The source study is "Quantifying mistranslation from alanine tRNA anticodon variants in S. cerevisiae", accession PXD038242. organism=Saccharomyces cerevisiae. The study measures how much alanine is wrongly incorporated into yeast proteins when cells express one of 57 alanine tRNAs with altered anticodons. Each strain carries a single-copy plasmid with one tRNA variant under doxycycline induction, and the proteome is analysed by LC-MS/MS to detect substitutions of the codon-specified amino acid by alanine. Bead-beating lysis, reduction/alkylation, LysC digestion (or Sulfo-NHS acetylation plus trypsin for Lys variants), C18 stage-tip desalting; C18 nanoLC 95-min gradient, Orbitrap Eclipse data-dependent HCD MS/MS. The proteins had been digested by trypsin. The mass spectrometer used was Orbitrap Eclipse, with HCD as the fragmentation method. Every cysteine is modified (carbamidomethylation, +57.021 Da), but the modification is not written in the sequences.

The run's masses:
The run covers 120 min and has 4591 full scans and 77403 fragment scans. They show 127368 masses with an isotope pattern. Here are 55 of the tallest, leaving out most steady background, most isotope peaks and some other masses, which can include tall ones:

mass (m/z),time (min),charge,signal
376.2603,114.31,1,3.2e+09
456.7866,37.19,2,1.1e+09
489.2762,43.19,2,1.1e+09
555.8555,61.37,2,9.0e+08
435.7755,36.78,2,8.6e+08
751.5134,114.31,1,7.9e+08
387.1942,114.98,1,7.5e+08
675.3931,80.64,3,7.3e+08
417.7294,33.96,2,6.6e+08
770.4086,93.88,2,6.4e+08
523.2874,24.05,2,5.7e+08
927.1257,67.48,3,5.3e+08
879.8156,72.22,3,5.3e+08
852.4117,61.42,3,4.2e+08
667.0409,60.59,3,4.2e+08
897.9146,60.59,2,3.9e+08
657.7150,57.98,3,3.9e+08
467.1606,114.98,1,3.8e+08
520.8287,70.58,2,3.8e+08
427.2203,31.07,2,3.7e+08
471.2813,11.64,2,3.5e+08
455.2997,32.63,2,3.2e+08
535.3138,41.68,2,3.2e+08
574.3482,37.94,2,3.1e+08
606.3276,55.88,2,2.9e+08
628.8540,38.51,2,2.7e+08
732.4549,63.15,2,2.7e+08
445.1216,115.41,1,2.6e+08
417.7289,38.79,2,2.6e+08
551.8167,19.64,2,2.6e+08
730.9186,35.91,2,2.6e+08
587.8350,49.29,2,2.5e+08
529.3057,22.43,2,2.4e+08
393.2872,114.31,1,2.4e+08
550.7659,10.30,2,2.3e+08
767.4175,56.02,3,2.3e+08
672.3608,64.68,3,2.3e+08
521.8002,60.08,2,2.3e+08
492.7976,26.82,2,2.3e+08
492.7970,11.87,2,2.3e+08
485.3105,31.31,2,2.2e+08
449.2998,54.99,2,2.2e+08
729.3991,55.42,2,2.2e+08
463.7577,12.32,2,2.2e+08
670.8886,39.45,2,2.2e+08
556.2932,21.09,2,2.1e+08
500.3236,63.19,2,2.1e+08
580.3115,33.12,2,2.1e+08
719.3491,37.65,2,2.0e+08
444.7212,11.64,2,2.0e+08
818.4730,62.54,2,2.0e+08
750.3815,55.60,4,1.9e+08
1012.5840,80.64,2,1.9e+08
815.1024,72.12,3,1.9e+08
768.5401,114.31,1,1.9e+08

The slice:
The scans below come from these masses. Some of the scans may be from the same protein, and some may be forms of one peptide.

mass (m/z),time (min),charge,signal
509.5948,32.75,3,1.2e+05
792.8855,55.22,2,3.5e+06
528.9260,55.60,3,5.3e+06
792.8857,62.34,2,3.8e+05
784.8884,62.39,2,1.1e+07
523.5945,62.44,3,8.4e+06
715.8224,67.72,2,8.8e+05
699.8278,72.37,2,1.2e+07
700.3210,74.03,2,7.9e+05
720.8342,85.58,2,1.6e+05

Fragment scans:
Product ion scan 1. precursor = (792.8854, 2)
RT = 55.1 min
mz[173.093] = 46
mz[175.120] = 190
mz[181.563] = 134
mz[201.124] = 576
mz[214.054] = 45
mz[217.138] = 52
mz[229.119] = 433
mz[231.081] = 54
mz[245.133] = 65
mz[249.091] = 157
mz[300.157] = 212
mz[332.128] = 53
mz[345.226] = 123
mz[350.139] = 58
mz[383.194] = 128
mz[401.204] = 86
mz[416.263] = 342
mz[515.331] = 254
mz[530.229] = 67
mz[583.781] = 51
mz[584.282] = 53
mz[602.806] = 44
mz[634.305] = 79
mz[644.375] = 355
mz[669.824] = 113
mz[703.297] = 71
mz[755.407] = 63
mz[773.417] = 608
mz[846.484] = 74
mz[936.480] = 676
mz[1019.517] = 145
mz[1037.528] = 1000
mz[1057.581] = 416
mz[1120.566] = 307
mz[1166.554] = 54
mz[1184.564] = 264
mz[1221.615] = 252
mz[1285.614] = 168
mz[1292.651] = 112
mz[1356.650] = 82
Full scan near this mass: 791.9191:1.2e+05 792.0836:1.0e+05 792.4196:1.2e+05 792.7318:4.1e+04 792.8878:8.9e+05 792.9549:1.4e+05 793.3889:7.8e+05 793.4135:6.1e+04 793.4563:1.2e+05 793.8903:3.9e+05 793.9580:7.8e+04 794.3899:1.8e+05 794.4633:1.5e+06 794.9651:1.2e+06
Peptide call: DLATM[+15.9949]TYEEVAK[+42.0106]R
Conf.: high, 99%
Protein: Fatty acid synthase subunit beta (FAS1, P07149)
Matched peaks: 175.120 (y1 +R), 345.226 (y2 +K[+42.0106]), 416.263 (y3 +A), 515.331 (y4 +V), 644.375 (y5 +E), 773.417 (y6 +E), 936.480 (y7 +Y), 1037.528 (y8 +T), 1184.564 (y9 +M[+15.9949]), 1285.614 (y10 +T), 1356.650 (y11 +A), 229.119 (b2 +DL), 300.157 (b3 +A), 401.204 (b4 +T), 755.407 (y6-H2O), 1019.517 (y8-H2O), 1120.566 (y9-CH4SO), 1166.554 (y9-H2O), 583.781 (y9-H2O^2), 1221.615 (y10-CH4SO), 634.305 (y10-H2O^2), 1292.651 (y11-CH4SO), 669.824 (y11-H2O^2), 383.194 (b4-H2O), 530.229 (b5-H2O), 201.124 (a2), 173.093 (int AT), 231.081 (int TM[+15.9949]-H2O), 249.091 (int TM[+15.9949]), 332.128 (int TM[+15.9949]T-H2O), 350.139 (int TM[+15.9949]T), 584.282 (y9-H2O^2 isotope)

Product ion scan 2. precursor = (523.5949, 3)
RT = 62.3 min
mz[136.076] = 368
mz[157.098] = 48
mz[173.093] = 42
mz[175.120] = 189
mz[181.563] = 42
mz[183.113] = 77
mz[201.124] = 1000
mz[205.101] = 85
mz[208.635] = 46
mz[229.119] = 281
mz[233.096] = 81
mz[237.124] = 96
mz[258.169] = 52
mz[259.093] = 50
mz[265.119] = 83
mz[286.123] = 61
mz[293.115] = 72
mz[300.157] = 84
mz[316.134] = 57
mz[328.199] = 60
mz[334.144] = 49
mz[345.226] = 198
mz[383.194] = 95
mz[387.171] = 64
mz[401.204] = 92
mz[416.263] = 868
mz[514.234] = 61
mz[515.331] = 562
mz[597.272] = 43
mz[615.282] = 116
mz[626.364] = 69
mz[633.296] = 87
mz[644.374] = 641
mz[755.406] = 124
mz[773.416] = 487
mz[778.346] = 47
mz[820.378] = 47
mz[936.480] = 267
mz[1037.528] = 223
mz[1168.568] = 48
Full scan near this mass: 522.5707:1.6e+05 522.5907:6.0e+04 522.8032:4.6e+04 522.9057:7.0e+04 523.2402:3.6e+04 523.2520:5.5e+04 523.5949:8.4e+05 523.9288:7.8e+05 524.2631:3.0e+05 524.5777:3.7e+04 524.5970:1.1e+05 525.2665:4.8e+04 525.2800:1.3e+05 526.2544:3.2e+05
Against scan 1, this peptide measures about 15.99 Da lighter. Shared peaks include scan 1's y1, y2, y3, y4, y5, y6, y7 and y8. Shifted by that mass: scan 1's y9 to 1168.568.
Peptide call: DLATMTYEEVAK[+42.0106]R
Conf.: high, 99%
Protein: Fatty acid synthase subunit beta (FAS1, P07149)
Matched peaks: 175.120 (y1 +R), 345.226 (y2 +K[+42.0106]), 416.263 (y3 +A), 208.635 (y3^2), 515.331 (y4 +V), 258.169 (y4^2), 644.374 (y5 +E), 773.416 (y6 +E), 936.480 (y7 +Y), 1037.528 (y8 +T), 1168.568 (y9 +M), 229.119 (b2 +DL), 300.157 (b3 +A), 401.204 (b4 +T), 633.296 (b6 +MT), 328.199 (y2-NH3), 626.364 (y5-H2O), 755.406 (y6-H2O), 383.194 (b4-H2O), 514.234 (b5-H2O), 615.282 (b6-H2O), 778.346 (b7-H2O), 201.124 (a2), 173.093 (int AT), 205.101 (int TM-CO), 233.096 (int TM), 237.124 (int TY-CO), 259.093 (int EE), 265.119 (int TY), 293.115 (int YE), 316.134 (int TMT-H2O), 334.144 (int TMT), 136.076 (immonium Y)

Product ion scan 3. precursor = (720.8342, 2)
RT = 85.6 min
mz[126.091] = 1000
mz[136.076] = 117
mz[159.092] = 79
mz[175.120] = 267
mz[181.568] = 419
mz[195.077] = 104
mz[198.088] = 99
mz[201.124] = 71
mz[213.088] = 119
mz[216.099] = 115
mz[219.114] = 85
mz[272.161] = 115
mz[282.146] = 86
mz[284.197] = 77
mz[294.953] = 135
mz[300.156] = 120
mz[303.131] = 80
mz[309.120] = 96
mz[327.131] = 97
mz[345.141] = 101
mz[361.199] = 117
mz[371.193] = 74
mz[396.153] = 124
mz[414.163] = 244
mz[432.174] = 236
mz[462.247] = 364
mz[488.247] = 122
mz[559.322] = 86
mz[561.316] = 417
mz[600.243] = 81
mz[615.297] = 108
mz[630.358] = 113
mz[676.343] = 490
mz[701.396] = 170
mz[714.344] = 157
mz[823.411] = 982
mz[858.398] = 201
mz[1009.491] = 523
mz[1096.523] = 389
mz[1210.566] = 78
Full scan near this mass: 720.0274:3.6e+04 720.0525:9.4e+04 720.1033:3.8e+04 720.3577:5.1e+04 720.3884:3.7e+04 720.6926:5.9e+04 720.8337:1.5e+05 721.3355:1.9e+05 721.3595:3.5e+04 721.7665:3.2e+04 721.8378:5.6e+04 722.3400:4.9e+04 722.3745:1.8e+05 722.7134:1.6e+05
Peptide call: [+42.0106]-STNSWFDVTWR
Conf.: fairly high, 90%
Protein: Fatty acid synthase subunit beta (FAS1, P07149)
Matched peaks: 175.120 (y1 +R), 361.199 (y2 +W), 462.247 (y3 +T), 561.316 (y4 +V), 676.343 (y5 +D), 823.411 (y6 +F), 1009.491 (y7 +W), 1096.523 (y8 +S), 1210.566 (y9 +N), 345.141 (b3 +[+42.0106]-STN), 432.174 (b4 +S), 213.088 (b2-H2O), 327.131 (b3-H2O), 414.163 (b4-H2O), 600.243 (b5-H2O), 198.088 (int TN-H2O), 201.124 (int VT), 216.099 (int TN), 303.131 (int TNS), 159.092 (immonium W)

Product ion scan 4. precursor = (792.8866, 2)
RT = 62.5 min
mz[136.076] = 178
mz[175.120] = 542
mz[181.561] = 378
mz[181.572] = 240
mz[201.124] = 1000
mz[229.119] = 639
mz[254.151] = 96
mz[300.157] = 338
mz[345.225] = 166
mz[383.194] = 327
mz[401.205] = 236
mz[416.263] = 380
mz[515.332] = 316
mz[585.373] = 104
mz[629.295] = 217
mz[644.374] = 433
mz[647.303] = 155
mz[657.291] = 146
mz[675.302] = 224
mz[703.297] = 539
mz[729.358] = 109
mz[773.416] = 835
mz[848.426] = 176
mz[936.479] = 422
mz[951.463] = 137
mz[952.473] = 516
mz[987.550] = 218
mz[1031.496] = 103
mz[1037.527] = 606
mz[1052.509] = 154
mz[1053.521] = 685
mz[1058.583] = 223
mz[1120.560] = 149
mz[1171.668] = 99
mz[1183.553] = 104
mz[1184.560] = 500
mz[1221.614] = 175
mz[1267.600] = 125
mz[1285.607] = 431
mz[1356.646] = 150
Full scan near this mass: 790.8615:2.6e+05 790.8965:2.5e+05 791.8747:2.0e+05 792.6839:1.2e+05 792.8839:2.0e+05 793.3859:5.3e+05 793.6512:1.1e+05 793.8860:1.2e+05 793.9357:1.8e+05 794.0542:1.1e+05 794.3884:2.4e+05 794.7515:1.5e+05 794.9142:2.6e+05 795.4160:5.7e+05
The same precursor as scan 1, but 7 min later. Shared peaks include scan 1's y4, y5, y6, y7, y8, y9, y10 and y11.
Peptide call: DLATM[+15.9949]TYEEVAK[+42.0106]R
Conf.: high, 99%
Protein: Fatty acid synthase subunit beta (FAS1, P07149)
Matched peaks: 175.120 (y1 +R), 345.225 (y2 +K[+42.0106]), 416.263 (y3 +A), 515.332 (y4 +V), 644.374 (y5 +E), 773.416 (y6 +E), 936.479 (y7 +Y), 1037.527 (y8 +T), 1184.560 (y9 +M[+15.9949]), 1285.607 (y10 +T), 1356.646 (y11 +A), 229.119 (b2 +DL), 300.157 (b3 +A), 401.205 (b4 +T), 1120.560 (y9-CH4SO), 1221.614 (y10-CH4SO), 1267.600 (y10-H2O), 383.194 (b4-H2O), 201.124 (a2), 136.076 (immonium Y)

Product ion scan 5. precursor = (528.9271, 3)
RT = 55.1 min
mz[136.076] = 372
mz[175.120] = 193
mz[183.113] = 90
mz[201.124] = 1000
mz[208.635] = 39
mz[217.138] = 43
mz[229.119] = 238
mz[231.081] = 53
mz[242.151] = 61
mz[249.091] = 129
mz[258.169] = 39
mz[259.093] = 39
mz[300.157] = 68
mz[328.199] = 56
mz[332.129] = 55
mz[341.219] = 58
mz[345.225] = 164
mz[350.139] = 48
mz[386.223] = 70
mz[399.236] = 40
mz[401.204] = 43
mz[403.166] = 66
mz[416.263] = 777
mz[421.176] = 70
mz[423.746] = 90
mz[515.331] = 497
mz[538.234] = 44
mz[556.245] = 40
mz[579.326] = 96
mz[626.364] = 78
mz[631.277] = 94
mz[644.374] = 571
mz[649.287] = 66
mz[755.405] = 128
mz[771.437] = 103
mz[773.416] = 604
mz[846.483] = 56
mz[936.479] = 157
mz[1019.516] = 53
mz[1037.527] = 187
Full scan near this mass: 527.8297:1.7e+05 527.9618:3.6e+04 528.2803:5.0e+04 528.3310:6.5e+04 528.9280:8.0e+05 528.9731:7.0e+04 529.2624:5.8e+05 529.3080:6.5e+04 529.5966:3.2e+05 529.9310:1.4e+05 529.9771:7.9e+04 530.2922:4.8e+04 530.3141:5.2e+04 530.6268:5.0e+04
The same neutral mass as scan 4, in a different charge state, but 7 min earlier. Recurring here: that scan's y1, y2, y3, y4, y5, y6, y7 and y8.
Peptide call: DLATM[+15.9949]TYEEVAK[+42.0106]R
Conf.: high, 99%
Protein: Fatty acid synthase subunit beta (FAS1, P07149)
Matched peaks: 175.120 (y1 +R), 345.225 (y2 +K[+42.0106]), 416.263 (y3 +A), 208.635 (y3^2), 515.331 (y4 +V), 258.169 (y4^2), 644.374 (y5 +E), 773.416 (y6 +E), 936.479 (y7 +Y), 1037.527 (y8 +T), 229.119 (b2 +DL), 300.157 (b3 +A), 401.204 (b4 +T), 649.287 (b6 +M[+15.9949]T), 328.199 (y2-NH3), 399.236 (y3-NH3), 626.364 (y5-H2O), 755.405 (y6-H2O), 1019.516 (y8-H2O), 631.277 (b6-H2O), 201.124 (a2), 231.081 (int TM[+15.9949]-H2O), 242.151 (int AK[+42.0106]), 249.091 (int TM[+15.9949]), 259.093 (int EE), 332.129 (int TM[+15.9949]T-H2O), 341.219 (int VAK[+42.0106]), 350.139 (int TM[+15.9949]T), 421.176 (int ATM[+15.9949]T), 136.076 (immonium Y)

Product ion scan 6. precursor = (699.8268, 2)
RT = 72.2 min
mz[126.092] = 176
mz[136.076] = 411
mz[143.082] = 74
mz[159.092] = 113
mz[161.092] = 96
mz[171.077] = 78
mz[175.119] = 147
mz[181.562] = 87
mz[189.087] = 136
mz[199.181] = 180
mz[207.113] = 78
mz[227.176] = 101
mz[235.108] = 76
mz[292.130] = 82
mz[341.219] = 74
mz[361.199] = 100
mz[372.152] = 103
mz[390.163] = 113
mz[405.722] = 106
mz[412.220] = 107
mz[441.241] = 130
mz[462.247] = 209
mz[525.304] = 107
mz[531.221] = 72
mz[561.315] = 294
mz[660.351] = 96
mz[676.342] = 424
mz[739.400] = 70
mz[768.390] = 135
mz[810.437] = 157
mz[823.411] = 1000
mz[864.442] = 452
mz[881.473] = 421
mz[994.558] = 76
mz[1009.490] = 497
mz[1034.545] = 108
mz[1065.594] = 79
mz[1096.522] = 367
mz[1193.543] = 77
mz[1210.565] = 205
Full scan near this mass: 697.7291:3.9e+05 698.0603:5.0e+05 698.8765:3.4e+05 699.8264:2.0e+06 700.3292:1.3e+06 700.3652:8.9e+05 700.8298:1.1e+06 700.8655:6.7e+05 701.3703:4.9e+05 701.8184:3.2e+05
Relative to scan 3, this peptide measures about 42.01 Da lighter. Recurring here: scan 3's y2, y3, y4, y5, y6, y7, y8 and y9. Moved by the same mass: scan 3's b4 to 390.163.
Peptide call: STNSWFDVTWR
Conf.: high, 99%
Protein: Fatty acid synthase subunit beta (FAS1, P07149)
Matched peaks: 175.119 (y1 +R), 361.199 (y2 +W), 462.247 (y3 +T), 561.315 (y4 +V), 676.342 (y5 +D), 823.411 (y6 +F), 1009.490 (y7 +W), 1096.522 (y8 +S), 1210.565 (y9 +N), 189.087 (b2 +ST), 390.163 (b4 +NS), 1193.543 (y9-NH3), 171.077 (b2-H2O), 372.152 (b4-H2O), 161.092 (a2), 159.092 (immonium W)

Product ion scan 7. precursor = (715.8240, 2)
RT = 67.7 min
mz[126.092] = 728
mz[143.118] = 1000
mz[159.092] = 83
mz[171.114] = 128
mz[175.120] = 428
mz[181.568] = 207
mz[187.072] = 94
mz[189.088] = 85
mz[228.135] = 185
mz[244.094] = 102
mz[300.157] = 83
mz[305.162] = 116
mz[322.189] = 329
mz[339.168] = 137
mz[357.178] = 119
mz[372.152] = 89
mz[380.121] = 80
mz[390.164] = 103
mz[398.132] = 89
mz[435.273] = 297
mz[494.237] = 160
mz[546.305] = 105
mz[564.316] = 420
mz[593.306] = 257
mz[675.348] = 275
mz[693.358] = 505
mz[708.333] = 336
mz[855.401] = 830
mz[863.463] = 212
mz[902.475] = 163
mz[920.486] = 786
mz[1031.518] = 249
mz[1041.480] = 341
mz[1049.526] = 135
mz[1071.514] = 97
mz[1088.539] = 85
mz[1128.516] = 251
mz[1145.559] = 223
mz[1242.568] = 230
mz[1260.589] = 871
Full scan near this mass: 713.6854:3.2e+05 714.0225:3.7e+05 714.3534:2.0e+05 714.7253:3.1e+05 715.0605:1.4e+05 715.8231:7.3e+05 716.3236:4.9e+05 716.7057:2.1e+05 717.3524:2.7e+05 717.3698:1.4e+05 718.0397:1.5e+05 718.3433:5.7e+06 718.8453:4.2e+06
Compared with scan 6, the neutral mass is about 31.99 Da heavier. The peaks in common include scan 6's b2, b4 and y1. Shifted by that mass: scan 6's y3 to 494.237, y4 to 593.306, y5 to 708.333, y6 to 855.401, y7 to 1041.480.
Peptide call: STNSWFDVTW[+31.9898]R
Conf.: fairly high, 90%
Protein: Fatty acid synthase subunit beta (FAS1, P07149)
Matched peaks: 175.120 (y1 +R), 494.237 (y3 +TW[+31.9898]), 593.306 (y4 +V), 708.333 (y5 +D), 855.401 (y6 +F), 1041.480 (y7 +W), 1128.516 (y8 +S), 1242.568 (y9 +N), 189.088 (b2 +ST), 390.164 (b4 +NS), 372.152 (b4-H2O), 159.092 (immonium W)

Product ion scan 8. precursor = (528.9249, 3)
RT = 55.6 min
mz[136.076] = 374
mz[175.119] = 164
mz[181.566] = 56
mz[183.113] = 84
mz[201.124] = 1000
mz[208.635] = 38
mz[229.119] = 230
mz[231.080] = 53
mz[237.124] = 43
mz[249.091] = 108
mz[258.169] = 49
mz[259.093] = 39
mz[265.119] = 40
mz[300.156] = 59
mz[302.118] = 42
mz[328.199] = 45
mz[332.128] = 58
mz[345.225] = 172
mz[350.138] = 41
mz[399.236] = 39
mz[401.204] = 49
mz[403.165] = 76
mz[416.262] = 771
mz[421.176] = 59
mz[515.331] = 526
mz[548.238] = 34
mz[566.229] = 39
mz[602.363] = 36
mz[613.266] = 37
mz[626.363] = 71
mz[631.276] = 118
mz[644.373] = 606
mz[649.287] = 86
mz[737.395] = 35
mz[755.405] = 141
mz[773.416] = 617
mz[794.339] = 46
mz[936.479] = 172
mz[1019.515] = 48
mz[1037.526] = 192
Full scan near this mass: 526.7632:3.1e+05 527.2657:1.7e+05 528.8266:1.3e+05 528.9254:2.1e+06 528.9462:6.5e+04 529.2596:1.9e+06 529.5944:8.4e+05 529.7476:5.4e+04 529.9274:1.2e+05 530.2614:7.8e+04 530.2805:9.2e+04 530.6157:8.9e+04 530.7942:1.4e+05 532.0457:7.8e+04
Same neutral mass as scan 1, at another charge. The peaks in common include that scan's y1, y2, y3, y4, y5, y6, y7 and y8.
Peptide call: DLATM[+15.9949]TYEEVAK[+42.0106]R
Conf.: high, 99%
Protein: Fatty acid synthase subunit beta (FAS1, P07149)
Matched peaks: 175.119 (y1 +R), 345.225 (y2 +K[+42.0106]), 416.262 (y3 +A), 208.635 (y3^2), 515.331 (y4 +V), 258.169 (y4^2), 644.373 (y5 +E), 773.416 (y6 +E), 936.479 (y7 +Y), 1037.526 (y8 +T), 229.119 (b2 +DL), 300.156 (b3 +A), 401.204 (b4 +T), 548.238 (b5 +M[+15.9949]), 649.287 (b6 +T), 328.199 (y2-NH3), 399.236 (y3-NH3), 626.363 (y5-H2O), 755.405 (y6-H2O), 1019.515 (y8-H2O), 631.276 (b6-H2O), 794.339 (b7-H2O), 201.124 (a2), 231.080 (int TM[+15.9949]-H2O), 237.124 (int TY-CO), 249.091 (int TM[+15.9949]), 259.093 (int EE), 265.119 (int TY), 332.128 (int TM[+15.9949]T-H2O), 350.138 (int TM[+15.9949]T), 421.176 (int ATM[+15.9949]T), 136.076 (immonium Y)

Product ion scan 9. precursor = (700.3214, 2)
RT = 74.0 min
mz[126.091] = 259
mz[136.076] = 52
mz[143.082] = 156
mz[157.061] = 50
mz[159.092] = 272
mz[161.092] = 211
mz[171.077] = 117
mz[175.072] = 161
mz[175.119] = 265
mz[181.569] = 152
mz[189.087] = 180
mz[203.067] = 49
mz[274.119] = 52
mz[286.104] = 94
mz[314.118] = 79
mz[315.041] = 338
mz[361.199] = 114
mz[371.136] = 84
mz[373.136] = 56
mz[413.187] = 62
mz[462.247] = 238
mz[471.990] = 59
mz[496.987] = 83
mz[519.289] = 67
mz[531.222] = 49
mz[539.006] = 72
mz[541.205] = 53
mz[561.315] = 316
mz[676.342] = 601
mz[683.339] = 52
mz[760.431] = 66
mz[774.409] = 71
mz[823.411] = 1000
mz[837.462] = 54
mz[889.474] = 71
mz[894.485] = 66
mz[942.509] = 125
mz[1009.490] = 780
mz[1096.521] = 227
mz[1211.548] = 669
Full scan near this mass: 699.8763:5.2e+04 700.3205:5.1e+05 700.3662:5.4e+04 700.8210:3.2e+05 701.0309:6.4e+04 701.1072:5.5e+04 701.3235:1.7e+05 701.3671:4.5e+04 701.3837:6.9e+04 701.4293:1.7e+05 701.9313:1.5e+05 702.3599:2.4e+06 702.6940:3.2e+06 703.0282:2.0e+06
Relative to scan 6, the neutral mass is about 0.99 Da heavier. Recurring here: scan 6's y1, y2, y3, y4, y5, y6, y7 and y8. Shifted by that mass: scan 6's y9 to 1211.548.
Peptide call: STN[+0.9840]SWFDVTWR
Conf.: high, 99%
Protein: Fatty acid synthase subunit beta (FAS1, P07149)
Matched peaks: 175.119 (y1 +R), 361.199 (y2 +W), 462.247 (y3 +T), 561.315 (y4 +V), 676.342 (y5 +D), 823.411 (y6 +F), 1009.490 (y7 +W), 1096.521 (y8 +S), 1211.548 (y9 +N[+0.9840]), 189.087 (b2 +ST), 171.077 (b2-H2O), 286.104 (b3-H2O), 373.136 (b4-H2O), 161.092 (a2), 175.072 (int N[+0.9840]S-CO), 203.067 (int N[+0.9840]S), 274.119 (int SW), 159.092 (immonium W)

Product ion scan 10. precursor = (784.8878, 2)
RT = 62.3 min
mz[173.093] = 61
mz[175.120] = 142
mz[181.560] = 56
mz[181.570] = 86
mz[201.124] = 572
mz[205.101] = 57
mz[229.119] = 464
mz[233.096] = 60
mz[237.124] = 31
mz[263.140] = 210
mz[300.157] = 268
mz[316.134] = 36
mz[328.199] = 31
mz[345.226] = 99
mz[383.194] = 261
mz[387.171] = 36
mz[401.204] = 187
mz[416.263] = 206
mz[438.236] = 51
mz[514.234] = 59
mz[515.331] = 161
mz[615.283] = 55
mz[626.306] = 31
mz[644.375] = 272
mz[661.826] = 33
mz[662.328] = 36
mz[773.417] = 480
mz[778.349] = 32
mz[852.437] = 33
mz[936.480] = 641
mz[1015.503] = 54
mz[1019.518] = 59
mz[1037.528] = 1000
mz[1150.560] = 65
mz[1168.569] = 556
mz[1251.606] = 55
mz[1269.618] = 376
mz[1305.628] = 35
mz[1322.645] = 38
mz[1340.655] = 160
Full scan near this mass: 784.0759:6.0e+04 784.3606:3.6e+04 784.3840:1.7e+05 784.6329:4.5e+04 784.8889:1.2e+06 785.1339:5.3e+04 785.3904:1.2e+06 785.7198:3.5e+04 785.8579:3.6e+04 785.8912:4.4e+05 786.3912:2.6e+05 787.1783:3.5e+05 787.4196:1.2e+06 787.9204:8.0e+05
The same neutral mass as scan 2, in a different charge state and at about the same time. Recurring here: scan 2's y2, y3, y4, y5, y6, y7, y8 and y9.
Peptide call: DLATMTYEEVAK[+42.0106]R
Conf.: high, 99%
Protein: Fatty acid synthase subunit beta (FAS1, P07149)
Matched peaks: 175.120 (y1 +R), 345.226 (y2 +K[+42.0106]), 416.263 (y3 +A), 515.331 (y4 +V), 644.375 (y5 +E), 773.417 (y6 +E), 936.480 (y7 +Y), 1037.528 (y8 +T), 1168.569 (y9 +M), 1269.618 (y10 +T), 1340.655 (y11 +A), 229.119 (b2 +DL), 300.157 (b3 +A), 401.204 (b4 +T), 328.199 (y2-NH3), 1019.518 (y8-H2O), 1150.560 (y9-H2O), 1251.606 (y10-H2O), 626.306 (y10-H2O^2), 1322.645 (y11-H2O), 661.826 (y11-H2O^2), 383.194 (b4-H2O), 514.234 (b5-H2O), 615.283 (b6-H2O), 778.349 (b7-H2O), 201.124 (a2), 173.093 (int AT), 205.101 (int TM-CO), 233.096 (int TM), 662.328 (y11-H2O^2 isotope)

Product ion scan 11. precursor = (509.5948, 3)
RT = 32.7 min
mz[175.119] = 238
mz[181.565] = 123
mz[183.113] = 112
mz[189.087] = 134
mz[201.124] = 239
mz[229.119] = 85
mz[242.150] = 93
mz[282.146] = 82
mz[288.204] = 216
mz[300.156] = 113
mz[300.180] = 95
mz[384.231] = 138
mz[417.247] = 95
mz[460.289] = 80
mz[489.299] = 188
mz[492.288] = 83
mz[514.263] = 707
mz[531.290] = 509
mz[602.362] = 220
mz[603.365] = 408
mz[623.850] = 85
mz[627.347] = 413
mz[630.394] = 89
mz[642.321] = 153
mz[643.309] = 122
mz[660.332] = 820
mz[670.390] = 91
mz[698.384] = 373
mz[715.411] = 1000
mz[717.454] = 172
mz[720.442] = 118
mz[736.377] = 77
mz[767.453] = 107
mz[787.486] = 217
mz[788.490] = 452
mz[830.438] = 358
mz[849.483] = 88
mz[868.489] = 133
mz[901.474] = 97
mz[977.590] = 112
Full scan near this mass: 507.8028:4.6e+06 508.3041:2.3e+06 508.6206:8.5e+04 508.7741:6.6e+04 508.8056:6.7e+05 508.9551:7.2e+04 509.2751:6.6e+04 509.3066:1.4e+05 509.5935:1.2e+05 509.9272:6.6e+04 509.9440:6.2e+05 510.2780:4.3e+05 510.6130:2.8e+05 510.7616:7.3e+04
Peptide call: SEM[+15.9949]GEPIHK[+42.0106]IATR
Conf.: fairly high, 90%
Protein: Fatty acid synthase subunit beta (FAS1, P07149)
Matched peaks: 175.119 (y1 +R), 460.289 (y4 +IAT), 630.394 (y5 +K[+42.0106]), 767.453 (y6 +H), 384.231 (y6^2), 977.590 (y8 +PI), 489.299 (y8^2), 189.087 (a2)

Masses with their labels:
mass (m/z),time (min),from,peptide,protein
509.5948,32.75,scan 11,SEM[+15.9949]GEPIHK[+42.0106]IATR,FAS1
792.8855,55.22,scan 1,DLATM[+15.9949]TYEEVAK[+42.0106]R,FAS1
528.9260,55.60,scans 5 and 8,DLATM[+15.9949]TYEEVAK[+42.0106]R,FAS1
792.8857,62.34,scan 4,DLATM[+15.9949]TYEEVAK[+42.0106]R,FAS1
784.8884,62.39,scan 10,DLATMTYEEVAK[+42.0106]R,FAS1
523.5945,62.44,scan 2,DLATMTYEEVAK[+42.0106]R,FAS1
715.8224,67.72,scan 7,STNSWFDVTW[+31.9898]R,FAS1
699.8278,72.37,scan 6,STNSWFDVTWR,FAS1
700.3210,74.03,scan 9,STN[+0.9840]SWFDVTWR,FAS1
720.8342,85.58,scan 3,[+42.0106]-STNSWFDVTWR,FAS1

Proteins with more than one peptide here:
- Scans 1, 2, 3, 4, 5, 6, 7, 8, 9, 10 and 11: 3 peptides of Fatty acid synthase subunit beta (FAS1, P07149). These scans cover residues 848-860, 913-925 and 934-944 of its 2051 residues.